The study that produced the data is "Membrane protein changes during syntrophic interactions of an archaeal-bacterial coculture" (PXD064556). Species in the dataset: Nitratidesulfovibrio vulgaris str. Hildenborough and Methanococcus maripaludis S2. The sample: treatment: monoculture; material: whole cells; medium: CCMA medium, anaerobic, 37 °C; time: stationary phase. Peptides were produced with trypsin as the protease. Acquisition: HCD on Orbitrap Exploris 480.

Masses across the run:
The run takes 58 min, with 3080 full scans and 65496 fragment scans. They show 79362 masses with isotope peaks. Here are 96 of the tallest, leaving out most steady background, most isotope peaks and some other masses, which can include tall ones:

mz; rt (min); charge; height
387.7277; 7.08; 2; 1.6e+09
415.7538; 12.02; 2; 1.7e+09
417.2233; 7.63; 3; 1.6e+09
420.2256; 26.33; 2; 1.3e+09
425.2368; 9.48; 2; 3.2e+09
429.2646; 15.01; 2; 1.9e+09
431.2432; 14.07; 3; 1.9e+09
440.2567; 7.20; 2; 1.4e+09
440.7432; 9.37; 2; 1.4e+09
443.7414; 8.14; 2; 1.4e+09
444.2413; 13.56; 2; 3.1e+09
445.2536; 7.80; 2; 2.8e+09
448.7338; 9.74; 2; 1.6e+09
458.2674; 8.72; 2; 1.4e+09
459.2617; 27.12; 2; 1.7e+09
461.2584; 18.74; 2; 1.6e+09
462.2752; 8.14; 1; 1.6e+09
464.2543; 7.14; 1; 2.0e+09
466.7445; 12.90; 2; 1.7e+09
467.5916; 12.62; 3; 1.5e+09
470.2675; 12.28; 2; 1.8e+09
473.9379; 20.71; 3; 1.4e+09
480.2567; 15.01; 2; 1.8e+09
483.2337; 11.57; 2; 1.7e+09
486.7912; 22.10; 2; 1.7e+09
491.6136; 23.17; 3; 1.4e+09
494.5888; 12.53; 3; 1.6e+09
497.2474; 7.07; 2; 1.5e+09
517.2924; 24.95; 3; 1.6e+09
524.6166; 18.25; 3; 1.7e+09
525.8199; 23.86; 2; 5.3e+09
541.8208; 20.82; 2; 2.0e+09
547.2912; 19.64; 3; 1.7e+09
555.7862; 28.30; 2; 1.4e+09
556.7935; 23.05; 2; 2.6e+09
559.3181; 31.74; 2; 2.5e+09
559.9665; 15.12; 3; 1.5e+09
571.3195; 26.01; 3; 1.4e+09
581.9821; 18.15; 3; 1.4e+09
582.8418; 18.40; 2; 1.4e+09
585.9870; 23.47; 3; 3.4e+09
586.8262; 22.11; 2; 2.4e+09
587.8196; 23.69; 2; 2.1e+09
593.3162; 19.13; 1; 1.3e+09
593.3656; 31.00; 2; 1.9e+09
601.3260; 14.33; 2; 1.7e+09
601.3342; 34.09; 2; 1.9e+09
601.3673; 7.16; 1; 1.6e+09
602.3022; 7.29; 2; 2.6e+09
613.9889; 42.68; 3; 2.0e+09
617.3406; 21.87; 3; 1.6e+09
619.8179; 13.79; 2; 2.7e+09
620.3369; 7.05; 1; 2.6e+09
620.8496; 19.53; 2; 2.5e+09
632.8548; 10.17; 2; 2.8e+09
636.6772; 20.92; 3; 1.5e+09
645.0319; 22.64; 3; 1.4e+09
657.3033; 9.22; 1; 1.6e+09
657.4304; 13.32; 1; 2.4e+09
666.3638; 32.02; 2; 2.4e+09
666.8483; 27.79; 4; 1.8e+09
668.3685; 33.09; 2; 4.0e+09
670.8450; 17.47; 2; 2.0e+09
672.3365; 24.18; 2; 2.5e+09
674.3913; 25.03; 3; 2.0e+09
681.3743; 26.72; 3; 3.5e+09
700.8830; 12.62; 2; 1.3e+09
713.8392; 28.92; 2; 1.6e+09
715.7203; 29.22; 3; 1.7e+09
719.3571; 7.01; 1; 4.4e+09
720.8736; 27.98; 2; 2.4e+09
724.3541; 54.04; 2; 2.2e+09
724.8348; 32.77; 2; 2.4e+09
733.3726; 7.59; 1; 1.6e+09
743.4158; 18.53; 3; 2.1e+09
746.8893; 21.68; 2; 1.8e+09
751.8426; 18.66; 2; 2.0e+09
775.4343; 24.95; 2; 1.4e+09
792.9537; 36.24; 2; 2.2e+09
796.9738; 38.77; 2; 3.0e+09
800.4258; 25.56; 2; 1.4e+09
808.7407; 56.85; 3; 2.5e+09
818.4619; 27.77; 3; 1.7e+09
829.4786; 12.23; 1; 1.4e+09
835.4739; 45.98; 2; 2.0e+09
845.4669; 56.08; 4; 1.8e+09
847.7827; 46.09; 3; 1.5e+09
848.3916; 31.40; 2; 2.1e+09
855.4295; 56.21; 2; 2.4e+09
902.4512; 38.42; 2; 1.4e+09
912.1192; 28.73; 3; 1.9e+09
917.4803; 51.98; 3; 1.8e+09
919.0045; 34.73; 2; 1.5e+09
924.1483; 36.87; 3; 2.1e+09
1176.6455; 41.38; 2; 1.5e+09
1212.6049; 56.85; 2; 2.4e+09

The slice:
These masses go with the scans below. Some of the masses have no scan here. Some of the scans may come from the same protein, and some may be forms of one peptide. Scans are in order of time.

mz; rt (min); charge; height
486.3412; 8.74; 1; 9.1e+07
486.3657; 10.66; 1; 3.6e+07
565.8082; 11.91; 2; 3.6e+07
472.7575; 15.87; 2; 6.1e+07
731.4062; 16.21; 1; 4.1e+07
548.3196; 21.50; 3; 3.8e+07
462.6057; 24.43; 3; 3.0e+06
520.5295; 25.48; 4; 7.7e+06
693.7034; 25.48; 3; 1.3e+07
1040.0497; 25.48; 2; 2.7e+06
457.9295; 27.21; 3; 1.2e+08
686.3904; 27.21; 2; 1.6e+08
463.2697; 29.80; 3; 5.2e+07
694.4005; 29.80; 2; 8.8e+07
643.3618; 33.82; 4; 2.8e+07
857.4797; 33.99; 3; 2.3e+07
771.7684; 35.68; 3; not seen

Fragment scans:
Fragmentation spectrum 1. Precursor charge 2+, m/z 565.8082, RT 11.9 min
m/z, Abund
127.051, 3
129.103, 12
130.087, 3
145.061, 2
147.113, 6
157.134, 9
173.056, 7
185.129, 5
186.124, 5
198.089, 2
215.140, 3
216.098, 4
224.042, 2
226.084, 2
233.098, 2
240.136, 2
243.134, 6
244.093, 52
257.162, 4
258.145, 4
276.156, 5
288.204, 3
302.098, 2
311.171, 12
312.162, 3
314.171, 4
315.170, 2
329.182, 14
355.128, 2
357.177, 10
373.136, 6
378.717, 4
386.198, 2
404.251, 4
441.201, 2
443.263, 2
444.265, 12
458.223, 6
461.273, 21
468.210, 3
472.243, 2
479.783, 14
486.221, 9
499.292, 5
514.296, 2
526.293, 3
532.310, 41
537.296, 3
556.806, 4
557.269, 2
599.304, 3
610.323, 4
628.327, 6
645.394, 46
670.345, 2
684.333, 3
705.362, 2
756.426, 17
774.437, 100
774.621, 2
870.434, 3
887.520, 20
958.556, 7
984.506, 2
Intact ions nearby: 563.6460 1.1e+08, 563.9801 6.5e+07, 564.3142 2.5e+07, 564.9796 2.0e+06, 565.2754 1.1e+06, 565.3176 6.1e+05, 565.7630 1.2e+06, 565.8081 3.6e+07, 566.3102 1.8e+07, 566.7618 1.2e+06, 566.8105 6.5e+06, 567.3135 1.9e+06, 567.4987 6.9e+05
Matched peaks: 147.113 y1, 276.156 y2, 404.251 y3, 461.273 y4, 532.310 y5, 645.394 y6, 774.437 y7, 887.520 y8, 444.265 y8²⁺, 958.556 y9, 479.783 y9²⁺, 537.296 y10²⁺, 173.056 b2, 244.093 b3, 357.177 b4, 486.221 b5, 599.304 b6, 670.345 b7, 984.506 b10, 129.103 y1-H2O, 130.087 y1-NH3, 258.145 y2-H2O, 443.263 y4-H2O, 514.296 y5-H2O, 756.426 y7-H2O, 378.717 y7-H2O²⁺, 226.084 b3-H2O, 468.210 b5-H2O, 145.061 a2, 216.098 a3, 329.182 a4, 458.223 a5, 556.806 parent-H2O²⁺, 157.134 int. AI-CO, 185.129 int. AI, 186.124 int. GK, 215.140 int. IE-CO, 243.134 int. IE, 257.162 int. AGK, 314.171 int. AIE
Proposed peptide: GDAIEIAGKEK
Confidence in the match: 99%
Other contenders: -
Protein: CDC48 cell division cycle protein family member (MMP0176, Q6M0U2)

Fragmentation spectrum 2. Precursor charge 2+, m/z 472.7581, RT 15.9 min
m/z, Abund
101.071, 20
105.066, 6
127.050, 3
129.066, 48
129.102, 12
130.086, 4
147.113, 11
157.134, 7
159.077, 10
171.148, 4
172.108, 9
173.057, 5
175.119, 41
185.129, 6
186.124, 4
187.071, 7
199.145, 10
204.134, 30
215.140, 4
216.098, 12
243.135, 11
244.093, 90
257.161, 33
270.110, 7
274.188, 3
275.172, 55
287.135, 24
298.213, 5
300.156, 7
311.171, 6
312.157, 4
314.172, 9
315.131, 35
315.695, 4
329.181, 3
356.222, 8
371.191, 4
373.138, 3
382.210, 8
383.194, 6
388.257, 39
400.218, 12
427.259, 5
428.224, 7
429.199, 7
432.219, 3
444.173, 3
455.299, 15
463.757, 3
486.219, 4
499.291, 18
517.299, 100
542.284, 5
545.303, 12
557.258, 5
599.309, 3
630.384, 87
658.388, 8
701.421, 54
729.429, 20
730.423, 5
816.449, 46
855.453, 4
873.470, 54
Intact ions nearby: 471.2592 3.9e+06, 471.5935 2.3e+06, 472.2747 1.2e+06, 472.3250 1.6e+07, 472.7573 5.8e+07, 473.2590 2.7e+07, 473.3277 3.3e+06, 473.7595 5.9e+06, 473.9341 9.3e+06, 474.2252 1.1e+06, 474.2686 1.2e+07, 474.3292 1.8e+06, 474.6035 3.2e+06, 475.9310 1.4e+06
Matched peaks: 147.113 y1, 204.134 y2, 275.172 y3, 388.257 y4, 517.299 y5, 630.384 y6, 315.695 y6²⁺, 701.421 y7, 816.449 y8, 873.470 y9, 129.066 b2, 244.093 b3, 315.131 b4, 557.258 b6, 129.102 y1-H2O, 130.086 y1-NH3, 186.124 y2-H2O, 257.161 y3-H2O, 499.291 y5-H2O, 400.218 y8-NH3²⁺, 855.453 y9-H2O, 101.071 a2, 216.098 a3, 157.134 int. AI-CO, 159.077 int. DA-CO, 173.057 int. GD, 185.129 int. AI, 187.071 int. DA, 215.140 int. IE-CO, 243.135 int. IE, 300.156 int. DAI, 314.172 int. AIE, 371.191 int. EIAG, 427.259 int. AIEI, 429.199 int. DAIE
Proposed peptide: AGDAIEIAGK
Confidence in the match: 99%
Other contenders: -
Protein: CDC48 cell division cycle protein family member (MMP0176, Q6M0U2)
Apparently also in the isolation window: SQAILDAAR, 2+, precursor 472.76. Ions: 175.119 y1, 287.135 b3, 432.219 y4, 545.303 y5, 658.388 y6, 729.429 y7

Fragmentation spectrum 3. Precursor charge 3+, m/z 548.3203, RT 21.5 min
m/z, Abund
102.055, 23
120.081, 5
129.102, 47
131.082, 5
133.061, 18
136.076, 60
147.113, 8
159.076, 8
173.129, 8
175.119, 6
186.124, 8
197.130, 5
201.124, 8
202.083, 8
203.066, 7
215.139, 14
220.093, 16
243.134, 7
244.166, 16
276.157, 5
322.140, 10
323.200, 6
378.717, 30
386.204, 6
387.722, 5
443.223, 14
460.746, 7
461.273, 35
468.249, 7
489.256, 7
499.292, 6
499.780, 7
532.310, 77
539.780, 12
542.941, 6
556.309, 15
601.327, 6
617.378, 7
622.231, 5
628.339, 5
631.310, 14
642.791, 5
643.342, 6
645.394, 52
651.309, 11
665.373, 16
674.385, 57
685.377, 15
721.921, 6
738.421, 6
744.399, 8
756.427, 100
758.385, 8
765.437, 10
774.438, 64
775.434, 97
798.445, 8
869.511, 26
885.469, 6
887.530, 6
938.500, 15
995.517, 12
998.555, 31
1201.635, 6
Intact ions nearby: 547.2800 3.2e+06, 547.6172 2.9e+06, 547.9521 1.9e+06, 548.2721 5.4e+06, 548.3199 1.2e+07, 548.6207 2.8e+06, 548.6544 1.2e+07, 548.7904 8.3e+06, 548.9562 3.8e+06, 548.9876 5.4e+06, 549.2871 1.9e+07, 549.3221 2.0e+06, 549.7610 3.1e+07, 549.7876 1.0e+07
Matched peaks: 147.113 y1, 276.157 y2, 461.273 y4, 532.310 y5, 645.394 y6, 323.200 y6²⁺, 774.438 y7, 387.722 y7²⁺, 887.530 y8, 1201.635 y12, 601.327 y12²⁺, 665.373 y13²⁺, 721.921 y14²⁺, 765.437 y15²⁺, 201.124 b2, 756.427 b8, 378.717 b8²⁺, 869.511 b9, 998.555 b10, 499.780 b10²⁺, 129.102 y1-H2O, 738.421 b8-H2O, 173.129 a2, 186.124 int. GK, 215.139 int. IE-CO, 243.134 int. IE, 386.204 int. AGKE, 102.055 immonium E
Proposed peptide: LSLKAGDAIEIAGKEK
Confidence in the match: 50%
Other contenders: LSIKAGDAIEIAGKEK (50%)
Mass alone cannot separate the I and L versions.
Protein: CDC48 cell division cycle protein family member (MMP0176, Q6M0U2)

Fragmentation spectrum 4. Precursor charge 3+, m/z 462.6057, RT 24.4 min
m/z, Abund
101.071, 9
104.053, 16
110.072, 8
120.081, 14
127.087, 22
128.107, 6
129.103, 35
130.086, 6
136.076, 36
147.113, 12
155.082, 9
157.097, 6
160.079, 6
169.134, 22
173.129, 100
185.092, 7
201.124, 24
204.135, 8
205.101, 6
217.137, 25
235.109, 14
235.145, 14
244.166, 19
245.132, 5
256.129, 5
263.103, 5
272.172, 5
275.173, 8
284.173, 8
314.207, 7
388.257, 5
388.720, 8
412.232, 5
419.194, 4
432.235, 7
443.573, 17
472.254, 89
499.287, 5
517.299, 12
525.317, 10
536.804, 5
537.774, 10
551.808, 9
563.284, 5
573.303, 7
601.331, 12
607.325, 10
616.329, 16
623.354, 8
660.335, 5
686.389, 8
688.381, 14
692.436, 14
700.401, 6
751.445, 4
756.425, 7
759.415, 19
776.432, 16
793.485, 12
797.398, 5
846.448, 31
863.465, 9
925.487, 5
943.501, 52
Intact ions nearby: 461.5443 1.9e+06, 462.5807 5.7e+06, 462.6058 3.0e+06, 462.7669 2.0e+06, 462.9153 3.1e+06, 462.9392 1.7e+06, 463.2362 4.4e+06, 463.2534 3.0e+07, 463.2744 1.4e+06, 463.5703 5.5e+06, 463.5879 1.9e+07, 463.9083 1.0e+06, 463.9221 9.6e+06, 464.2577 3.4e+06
Matched peaks: 147.113 y1, 204.135 y2, 275.173 y3, 388.257 y4, 517.299 y5, 536.804 y11²⁺, 201.124 b2, 314.207 b3, 756.425 b8, 129.103 y1-H2O, 130.086 y1-NH3, 499.287 y5-H2O, 173.129 a2
Proposed peptide: LSLKAGDAIEIAGK
Confidence in the match: 50%
Other contenders: LSIKAGDAIEIAGK (50%)
Mass alone cannot separate the I and L versions.
Protein: CDC48 cell division cycle protein family member (MMP0176, Q6M0U2)
Apparently also in the isolation window: TVLMPSAYIQHK, 3+, precursor 463.25. Ions: 284.173 y2, 412.232 y3, 525.317 y4, 688.381 y5, 759.415 y6, 846.448 y7, 943.501 y8

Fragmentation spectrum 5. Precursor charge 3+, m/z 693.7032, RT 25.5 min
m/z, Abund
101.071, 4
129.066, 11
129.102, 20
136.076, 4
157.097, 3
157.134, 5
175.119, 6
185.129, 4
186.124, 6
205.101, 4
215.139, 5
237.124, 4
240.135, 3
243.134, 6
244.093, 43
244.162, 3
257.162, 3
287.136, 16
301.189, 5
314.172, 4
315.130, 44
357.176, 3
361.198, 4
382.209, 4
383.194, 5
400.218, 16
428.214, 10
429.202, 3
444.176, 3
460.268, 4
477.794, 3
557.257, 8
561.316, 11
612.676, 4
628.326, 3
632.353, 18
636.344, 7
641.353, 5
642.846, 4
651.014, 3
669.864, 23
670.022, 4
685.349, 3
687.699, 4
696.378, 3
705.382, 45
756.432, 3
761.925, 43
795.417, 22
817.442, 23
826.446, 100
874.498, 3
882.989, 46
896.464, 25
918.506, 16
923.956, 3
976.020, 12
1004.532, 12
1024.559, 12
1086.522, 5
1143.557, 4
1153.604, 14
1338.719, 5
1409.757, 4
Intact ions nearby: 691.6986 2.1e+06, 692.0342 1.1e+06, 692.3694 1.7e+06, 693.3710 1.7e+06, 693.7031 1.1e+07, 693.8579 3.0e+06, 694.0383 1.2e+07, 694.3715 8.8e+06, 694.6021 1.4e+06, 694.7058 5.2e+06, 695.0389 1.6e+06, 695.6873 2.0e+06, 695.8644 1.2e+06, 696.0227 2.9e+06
Compared with scan 2, this peptide measures about 1134.59 Da heavier. Recurring here: that scan's b2, b3, b4 and b6. Shifted by that mass, divided by the ion's charge: that scan's y2 to 1338.719 (y11 here), y3 to 1409.757 (y12 here), y6²⁺ to 882.989 (y15²⁺ here).
Matched peaks: 175.119 y1, 361.198 y2, 460.268 y3, 561.316 y4, 632.353 y5, 795.417 y6, 896.464 y7, 1024.559 y8, 1153.604 y9, 641.353 y10²⁺, 1338.719 y11, 669.864 y11²⁺, 1409.757 y12, 705.382 y12²⁺, 761.925 y13²⁺, 826.446 y14²⁺, 882.989 y15²⁺, 918.506 y16²⁺, 612.676 y16³⁺, 976.020 y17²⁺, 651.014 y17³⁺, 1004.532 y18²⁺, 670.022 y18³⁺, 129.066 b2, 244.093 b3, 315.130 b4, 428.214 b5, 557.257 b6, 642.846 b13²⁺, 696.378 y12-H2O²⁺, 817.442 y14-H2O²⁺, 101.071 a2, 287.136 a4, 400.218 a5, 687.699 parent-H2O³⁺, 157.134 int. AI-CO, 185.129 int. AI, 186.124 int. GK, 215.139 int. IE-CO, 243.134 int. IE, 257.162 int. AGK, 314.172 int. AIE, 357.176 int. GDAI, 429.202 int. DAIE, 136.076 immonium Y
Proposed peptide: AGDAIEIAGKEKTYATVWR
Confidence in the match: 99%
Other contenders: -
Protein: CDC48 cell division cycle protein family member (MMP0176, Q6M0U2)

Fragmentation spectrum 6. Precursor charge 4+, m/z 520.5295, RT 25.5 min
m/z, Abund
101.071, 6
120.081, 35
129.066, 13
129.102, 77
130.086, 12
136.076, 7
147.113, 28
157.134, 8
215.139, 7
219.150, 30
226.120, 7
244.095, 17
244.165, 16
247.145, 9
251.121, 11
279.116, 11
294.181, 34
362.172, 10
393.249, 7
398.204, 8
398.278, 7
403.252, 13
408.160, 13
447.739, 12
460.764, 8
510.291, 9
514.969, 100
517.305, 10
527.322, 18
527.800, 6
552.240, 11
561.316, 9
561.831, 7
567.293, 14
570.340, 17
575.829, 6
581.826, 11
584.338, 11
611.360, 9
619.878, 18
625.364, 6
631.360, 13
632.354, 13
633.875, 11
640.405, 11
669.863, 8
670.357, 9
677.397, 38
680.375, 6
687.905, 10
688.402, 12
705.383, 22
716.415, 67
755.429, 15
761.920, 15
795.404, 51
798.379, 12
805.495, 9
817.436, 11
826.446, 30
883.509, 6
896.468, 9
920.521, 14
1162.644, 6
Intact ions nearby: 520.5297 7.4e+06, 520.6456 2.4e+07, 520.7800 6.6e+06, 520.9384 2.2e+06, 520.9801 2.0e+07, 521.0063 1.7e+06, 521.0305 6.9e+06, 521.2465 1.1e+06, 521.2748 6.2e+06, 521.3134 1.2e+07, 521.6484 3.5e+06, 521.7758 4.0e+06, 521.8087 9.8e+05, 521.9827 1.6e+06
The same neutral mass as scan 5, at another charge and at about the same time. The peaks in common include scan 5's y4, y5, y6, y7, y11²⁺, y12²⁺, y13²⁺ and y14²⁺.
Matched peaks: 561.316 y4, 632.354 y5, 795.404 y6, 398.204 y6²⁺, 896.468 y7, 669.863 y11²⁺, 705.383 y12²⁺, 761.920 y13²⁺, 826.446 y14²⁺, 129.066 b2, 244.095 b3, 817.436 y14-H2O²⁺, 101.071 a2, 136.076 immonium Y
Proposed peptide: AGDAIEIAGKEKTYATVWR
Confidence in the match: 99%
Other contenders: -
Protein: CDC48 cell division cycle protein family member (MMP0176, Q6M0U2)
Apparently also in the isolation window: KGLVEIDKGNIVFK, 3+, precursor 520.65. Ions: 147.113 y1, 294.181 y2, 393.249 y3, 398.278 b4, 527.322 b5, 640.405 b6, 677.397 y6, 755.429 b7, 805.495 y7, 920.521 y8, 1162.644 y10

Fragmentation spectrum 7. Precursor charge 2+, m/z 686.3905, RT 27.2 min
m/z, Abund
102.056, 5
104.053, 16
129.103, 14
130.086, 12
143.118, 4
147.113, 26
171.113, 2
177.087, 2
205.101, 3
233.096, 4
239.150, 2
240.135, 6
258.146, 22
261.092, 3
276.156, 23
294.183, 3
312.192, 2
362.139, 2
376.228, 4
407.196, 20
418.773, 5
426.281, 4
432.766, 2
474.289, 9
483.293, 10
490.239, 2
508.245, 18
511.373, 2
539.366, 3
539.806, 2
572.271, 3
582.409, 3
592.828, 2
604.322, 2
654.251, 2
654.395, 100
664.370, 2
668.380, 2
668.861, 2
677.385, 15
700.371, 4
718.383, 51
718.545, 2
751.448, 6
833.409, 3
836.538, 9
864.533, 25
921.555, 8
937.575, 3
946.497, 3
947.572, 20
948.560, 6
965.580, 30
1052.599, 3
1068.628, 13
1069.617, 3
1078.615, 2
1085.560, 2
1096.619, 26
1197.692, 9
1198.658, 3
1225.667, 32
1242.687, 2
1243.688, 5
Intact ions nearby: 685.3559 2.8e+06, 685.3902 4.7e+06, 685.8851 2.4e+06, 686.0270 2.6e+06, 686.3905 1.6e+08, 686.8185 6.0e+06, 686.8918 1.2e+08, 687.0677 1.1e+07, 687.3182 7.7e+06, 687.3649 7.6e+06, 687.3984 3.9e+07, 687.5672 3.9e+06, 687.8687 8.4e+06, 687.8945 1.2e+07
Matched peaks: 147.113 y1, 276.156 y2, 407.196 y3, 508.245 y4, 718.383 y6, 833.409 y7, 946.497 y8, 171.113 b2, 426.281 b4, 539.366 b5, 654.395 b6, 751.448 b7, 376.228 b7²⁺, 864.533 b8, 432.766 b8²⁺, 965.580 b9, 483.293 b9²⁺, 1096.619 b10, 1225.667 b11, 129.103 y1-H2O, 130.086 y1-NH3, 258.146 y2-H2O, 490.239 y4-H2O, 700.371 y6-H2O, 1085.560 y9-NH3, 592.828 y10-NH3²⁺, 947.572 b9-H2O, 948.560 b9-NH3, 474.289 b9-H2O²⁺, 1078.615 b10-H2O, 539.806 b10-H2O²⁺, 143.118 a2, 511.373 a5, 836.538 a8, 1068.628 a10, 677.385 parent-H2O²⁺, 205.101 int. TM-CO, 233.096 int. TM, 261.092 int. ME, 294.183 int. PLT-H2O, 312.192 int. PLT, 362.139 int. TME, 102.056 immonium E, 104.053 immonium M
Proposed peptide: GIVRIDPLTMEK
Confidence in the match: 99%
Other contenders: -
Protein: CDC48 cell division cycle protein family member (MMP0176, Q6M0U2)

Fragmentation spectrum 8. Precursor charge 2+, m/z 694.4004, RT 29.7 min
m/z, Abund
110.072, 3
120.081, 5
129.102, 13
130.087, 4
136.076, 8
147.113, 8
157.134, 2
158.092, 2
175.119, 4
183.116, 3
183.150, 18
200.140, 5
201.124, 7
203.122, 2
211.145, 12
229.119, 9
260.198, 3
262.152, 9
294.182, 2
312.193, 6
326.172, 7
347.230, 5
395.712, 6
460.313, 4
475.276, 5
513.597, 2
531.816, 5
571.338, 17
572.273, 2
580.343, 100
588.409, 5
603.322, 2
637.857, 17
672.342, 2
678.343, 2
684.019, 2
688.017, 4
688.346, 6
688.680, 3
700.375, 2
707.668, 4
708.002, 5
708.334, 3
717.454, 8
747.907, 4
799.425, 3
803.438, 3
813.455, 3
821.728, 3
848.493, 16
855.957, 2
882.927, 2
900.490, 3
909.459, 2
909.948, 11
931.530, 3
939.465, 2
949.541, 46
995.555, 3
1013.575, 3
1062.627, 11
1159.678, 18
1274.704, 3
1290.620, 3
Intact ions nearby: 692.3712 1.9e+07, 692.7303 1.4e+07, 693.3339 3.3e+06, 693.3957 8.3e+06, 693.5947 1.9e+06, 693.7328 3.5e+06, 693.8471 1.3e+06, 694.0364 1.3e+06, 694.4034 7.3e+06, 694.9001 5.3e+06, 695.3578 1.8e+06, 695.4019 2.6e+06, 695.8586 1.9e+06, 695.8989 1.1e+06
Matched peaks: 147.113 y1, 260.198 y2, 347.230 y3, 460.313 y4, 588.409 y5, 717.454 y6, 848.493 y7, 949.541 y8, 475.276 y8²⁺, 1062.627 y9, 531.816 y9²⁺, 1159.678 y10, 580.343 y10²⁺, 1274.704 y11, 637.857 y11²⁺, 229.119 b2, 326.172 b3, 129.102 y1-H2O, 130.087 y1-NH3, 931.530 y8-H2O, 571.338 y10-H2O²⁺, 201.124 a2, 183.150 int. PL-CO, 211.145 int. PL, 294.182 int. PLT-H2O, 312.193 int. PLT, 572.273 int. PLTME, 700.375 int. PLTMEK
Proposed peptide: IDPLTMEKLSLK
Confidence in the match: 50%
Other contenders: IDPLTMEKLSIK (50%)
Mass alone cannot separate the I and L versions.
Protein: CDC48 cell division cycle protein family member (MMP0176, Q6M0U2)

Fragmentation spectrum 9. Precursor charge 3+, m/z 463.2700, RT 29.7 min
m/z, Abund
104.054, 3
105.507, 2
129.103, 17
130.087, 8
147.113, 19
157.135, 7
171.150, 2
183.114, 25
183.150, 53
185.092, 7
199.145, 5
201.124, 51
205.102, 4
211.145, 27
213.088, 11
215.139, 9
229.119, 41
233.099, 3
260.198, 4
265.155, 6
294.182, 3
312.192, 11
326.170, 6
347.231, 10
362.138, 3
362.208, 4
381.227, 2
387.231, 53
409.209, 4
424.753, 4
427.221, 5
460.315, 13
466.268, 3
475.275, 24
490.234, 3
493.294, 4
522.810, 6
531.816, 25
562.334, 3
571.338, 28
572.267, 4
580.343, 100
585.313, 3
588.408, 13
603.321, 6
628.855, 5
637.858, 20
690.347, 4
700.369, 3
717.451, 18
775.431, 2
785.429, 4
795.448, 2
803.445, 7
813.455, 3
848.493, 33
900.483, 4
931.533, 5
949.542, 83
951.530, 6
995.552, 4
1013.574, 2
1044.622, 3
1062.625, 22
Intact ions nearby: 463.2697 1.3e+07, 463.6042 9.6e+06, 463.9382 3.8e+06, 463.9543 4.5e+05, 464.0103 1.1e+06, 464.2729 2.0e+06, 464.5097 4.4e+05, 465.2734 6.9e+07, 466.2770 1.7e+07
Matched peaks: 147.113 y1, 260.198 y2, 347.231 y3, 460.315 y4, 588.408 y5, 717.451 y6, 848.493 y7, 424.753 y7²⁺, 949.542 y8, 475.275 y8²⁺, 1062.625 y9, 531.816 y9²⁺, 580.343 y10²⁺, 387.231 y10³⁺, 637.858 y11²⁺, 229.119 b2, 326.170 b3, 129.103 y1-H2O, 130.087 y1-NH3, 931.533 y8-H2O, 466.268 y8-H2O²⁺, 1044.622 y9-H2O, 522.810 y9-H2O²⁺, 571.338 y10-H2O²⁺, 628.855 y11-H2O²⁺, 201.124 a2, 183.150 int. PL-CO, 185.092 int. DP-CO, 211.145 int. PL, 213.088 int. DP, 215.139 int. LT, 294.182 int. PLT-H2O, 312.192 int. PLT, 362.138 int. TME, 427.221 int. DPLT, 490.234 int. TMEK, 700.369 int. PLTMEK, 104.054 immonium M
Proposed peptide: IDPLTMEKLSLK
Confidence in the match: 50%
Other contenders: IDPLTMEKLSIK (50%)
Mass alone cannot separate the I and L versions.
Protein: CDC48 cell division cycle protein family member (MMP0176, Q6M0U2)

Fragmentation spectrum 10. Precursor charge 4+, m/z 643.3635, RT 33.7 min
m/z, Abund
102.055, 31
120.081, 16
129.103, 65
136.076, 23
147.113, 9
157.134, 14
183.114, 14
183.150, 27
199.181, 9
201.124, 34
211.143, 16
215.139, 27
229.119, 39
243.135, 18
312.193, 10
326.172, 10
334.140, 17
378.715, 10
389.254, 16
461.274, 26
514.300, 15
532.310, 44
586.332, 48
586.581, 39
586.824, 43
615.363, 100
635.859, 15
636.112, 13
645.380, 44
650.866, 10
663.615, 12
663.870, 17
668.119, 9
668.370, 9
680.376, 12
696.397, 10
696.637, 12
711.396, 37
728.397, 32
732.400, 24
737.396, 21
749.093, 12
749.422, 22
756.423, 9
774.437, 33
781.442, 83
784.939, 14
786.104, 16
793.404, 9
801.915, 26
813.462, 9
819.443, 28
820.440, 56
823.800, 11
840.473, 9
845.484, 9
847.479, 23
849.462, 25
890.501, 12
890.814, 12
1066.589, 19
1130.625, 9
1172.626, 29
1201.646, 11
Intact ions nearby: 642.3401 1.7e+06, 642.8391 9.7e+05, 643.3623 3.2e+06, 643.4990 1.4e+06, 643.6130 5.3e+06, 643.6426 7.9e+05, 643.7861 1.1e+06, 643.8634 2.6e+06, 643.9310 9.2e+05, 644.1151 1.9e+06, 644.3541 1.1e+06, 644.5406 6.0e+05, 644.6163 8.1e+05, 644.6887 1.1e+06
Matched peaks: 147.113 y1, 461.274 y4, 532.310 y5, 774.437 y7, 1201.646 y12, 1066.589 y20²⁺, 711.396 y20³⁺, 749.093 y21³⁺, 781.442 y22³⁺, 586.332 y22⁴⁺, 229.119 b2, 326.172 b3, 749.422 b14²⁺, 680.376 b19³⁺, 129.103 y1-H2O, 514.300 y5-H2O, 756.423 y7-H2O, 378.715 y7-H2O²⁺, 813.462 y16-NH3²⁺, 201.124 a2, 312.193 int. PLT, 102.055 immonium E, 586.581 y22⁴⁺ 13C
Proposed peptide: IDPLTMEKLSLKAGDAIEIAGKEK
Confidence in the match: 45%
Other contenders: IDPLTMEKLSIKAGDAIEIAGKEK (45%)
Mass alone cannot separate the I and L versions.
Protein: CDC48 cell division cycle protein family member (MMP0176, Q6M0U2)

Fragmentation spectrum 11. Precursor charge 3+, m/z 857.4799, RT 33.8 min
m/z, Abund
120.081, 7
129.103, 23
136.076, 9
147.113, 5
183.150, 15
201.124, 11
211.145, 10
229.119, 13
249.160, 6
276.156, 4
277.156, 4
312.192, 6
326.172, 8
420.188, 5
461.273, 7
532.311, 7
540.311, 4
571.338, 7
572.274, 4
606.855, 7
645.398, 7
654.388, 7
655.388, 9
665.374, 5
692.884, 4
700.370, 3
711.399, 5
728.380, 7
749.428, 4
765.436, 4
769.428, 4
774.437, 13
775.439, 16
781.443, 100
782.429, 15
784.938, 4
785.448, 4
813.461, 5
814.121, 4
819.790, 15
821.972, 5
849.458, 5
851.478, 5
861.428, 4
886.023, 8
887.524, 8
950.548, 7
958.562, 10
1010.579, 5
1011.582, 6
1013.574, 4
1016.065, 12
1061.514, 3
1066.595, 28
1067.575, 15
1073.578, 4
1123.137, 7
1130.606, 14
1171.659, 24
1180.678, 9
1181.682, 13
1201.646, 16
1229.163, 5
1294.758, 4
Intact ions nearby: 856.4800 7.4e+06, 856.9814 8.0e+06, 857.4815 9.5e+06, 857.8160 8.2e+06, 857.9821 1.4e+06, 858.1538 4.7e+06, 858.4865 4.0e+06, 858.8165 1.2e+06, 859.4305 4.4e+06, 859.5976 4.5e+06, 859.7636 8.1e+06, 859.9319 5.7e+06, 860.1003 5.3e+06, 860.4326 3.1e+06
Matched peaks: 147.113 y1, 276.156 y2, 461.273 y4, 532.311 y5, 645.398 y6, 774.437 y7, 887.524 y8, 958.562 y9, 1073.578 y10, 1130.606 y11, 1201.646 y12, 665.374 y13²⁺, 765.436 y15²⁺, 821.972 y16²⁺, 886.023 y17²⁺, 950.548 y18²⁺, 1016.065 y19²⁺, 1066.595 y20²⁺, 1123.137 y21²⁺, 1171.659 y22²⁺, 781.443 y22³⁺, 1229.163 y23²⁺, 229.119 b2, 326.172 b3, 540.311 b5, 749.428 b14²⁺, 129.103 y1-H2O, 813.461 y16-NH3²⁺, 201.124 a2, 851.478 parent-H2O³⁺, 183.150 int. PL-CO, 211.145 int. PL, 312.192 int. PLT, 572.274 int. PLTME, 700.370 int. PLTMEK
Proposed peptide: IDPLTMEKLSLKAGDAIEIAGKEK
Confidence in the match: 50%
Other contenders: IDPLTMEKLSIKAGDAIEIAGKEK (50%)
Mass alone cannot separate the I and L versions.
Protein: CDC48 cell division cycle protein family member (MMP0176, Q6M0U2)

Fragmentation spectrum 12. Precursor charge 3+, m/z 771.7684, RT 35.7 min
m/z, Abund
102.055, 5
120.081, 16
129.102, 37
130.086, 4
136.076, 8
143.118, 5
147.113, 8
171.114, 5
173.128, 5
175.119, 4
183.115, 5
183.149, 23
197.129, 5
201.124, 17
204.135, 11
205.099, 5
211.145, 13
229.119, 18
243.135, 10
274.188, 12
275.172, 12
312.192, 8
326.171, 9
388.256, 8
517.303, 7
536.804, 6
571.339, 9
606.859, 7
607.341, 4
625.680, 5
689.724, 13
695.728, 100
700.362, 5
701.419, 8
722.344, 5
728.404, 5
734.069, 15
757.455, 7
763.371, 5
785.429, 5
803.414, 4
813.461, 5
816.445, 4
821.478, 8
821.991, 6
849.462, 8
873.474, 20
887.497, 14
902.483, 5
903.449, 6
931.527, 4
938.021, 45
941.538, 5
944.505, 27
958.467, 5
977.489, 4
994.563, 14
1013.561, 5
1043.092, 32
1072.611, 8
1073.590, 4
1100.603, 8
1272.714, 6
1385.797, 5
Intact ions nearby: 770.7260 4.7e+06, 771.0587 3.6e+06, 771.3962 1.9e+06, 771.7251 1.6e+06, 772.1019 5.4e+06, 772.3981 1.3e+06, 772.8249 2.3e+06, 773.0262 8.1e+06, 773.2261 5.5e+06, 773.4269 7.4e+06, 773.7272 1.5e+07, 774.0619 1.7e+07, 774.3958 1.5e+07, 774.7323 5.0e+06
Matched peaks: 147.113 y1, 204.135 y2, 275.172 y3, 388.256 y4, 517.303 y5, 701.419 y7, 816.445 y8, 873.474 y9, 944.505 y10, 1072.611 y11, 536.804 y11²⁺, 1272.714 y13, 1385.797 y14, 757.455 y15²⁺, 887.497 y17²⁺, 938.021 y18²⁺, 994.563 y19²⁺, 1043.092 y20²⁺, 695.728 y20³⁺, 1100.603 y21²⁺, 734.069 y21³⁺, 229.119 b2, 326.171 b3, 129.102 y1-H2O, 130.086 y1-NH3, 813.461 y16-NH3²⁺, 201.124 a2, 183.149 int. PL-CO, 211.145 int. PL, 243.135 int. IE, 312.192 int. PLT, 102.055 immonium E
Proposed peptide: IDPLTMEKLSLKAGDAIEIAGK
Confidence in the match: 50%
Other contenders: IDPLTMEKLSIKAGDAIEIAGK (50%)
Mass alone cannot separate the I and L versions.
Protein: CDC48 cell division cycle protein family member (MMP0176, Q6M0U2)

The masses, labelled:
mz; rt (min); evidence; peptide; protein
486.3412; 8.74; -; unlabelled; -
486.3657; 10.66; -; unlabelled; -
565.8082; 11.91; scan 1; GDAIEIAGKEK; CDC48 cell division cycle protein family member (Q6M0U2)
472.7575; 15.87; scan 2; AGDAIEIAGK; CDC48 cell division cycle protein family member (Q6M0U2)
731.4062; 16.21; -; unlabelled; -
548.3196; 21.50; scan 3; LSLKAGDAIEIAGKEK (I or L uncertain); CDC48 cell division cycle protein family member (Q6M0U2)
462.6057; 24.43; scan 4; LSLKAGDAIEIAGK (I or L uncertain); CDC48 cell division cycle protein family member (Q6M0U2)
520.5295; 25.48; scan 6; AGDAIEIAGKEKTYATVWR; CDC48 cell division cycle protein family member (Q6M0U2)
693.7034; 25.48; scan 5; AGDAIEIAGKEKTYATVWR; CDC48 cell division cycle protein family member (Q6M0U2)
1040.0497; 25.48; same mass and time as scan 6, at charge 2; AGDAIEIAGKEKTYATVWR; CDC48 cell division cycle protein family member (Q6M0U2)
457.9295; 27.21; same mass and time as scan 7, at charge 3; GIVRIDPLTMEK; CDC48 cell division cycle protein family member (Q6M0U2)
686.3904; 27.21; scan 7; GIVRIDPLTMEK; CDC48 cell division cycle protein family member (Q6M0U2)
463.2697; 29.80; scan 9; IDPLTMEKLSLK (I or L uncertain); CDC48 cell division cycle protein family member (Q6M0U2)
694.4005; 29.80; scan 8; IDPLTMEKLSLK (I or L uncertain); CDC48 cell division cycle protein family member (Q6M0U2)
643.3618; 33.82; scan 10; IDPLTMEKLSLKAGDAIEIAGKEK (I or L uncertain); CDC48 cell division cycle protein family member (Q6M0U2)
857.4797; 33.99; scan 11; IDPLTMEKLSLKAGDAIEIAGKEK (I or L uncertain); CDC48 cell division cycle protein family member (Q6M0U2)
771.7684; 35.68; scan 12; IDPLTMEKLSLKAGDAIEIAGK (I or L uncertain); CDC48 cell division cycle protein family member (Q6M0U2)

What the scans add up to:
- Scans 1, 2, 3, 4, 5, 6, 7, 8, 9, 10, 11 and 12: 9 peptides of CDC48 cell division cycle protein family member (MMP0176, Q6M0U2). These scans cover residues 17-51 of its 788 residues.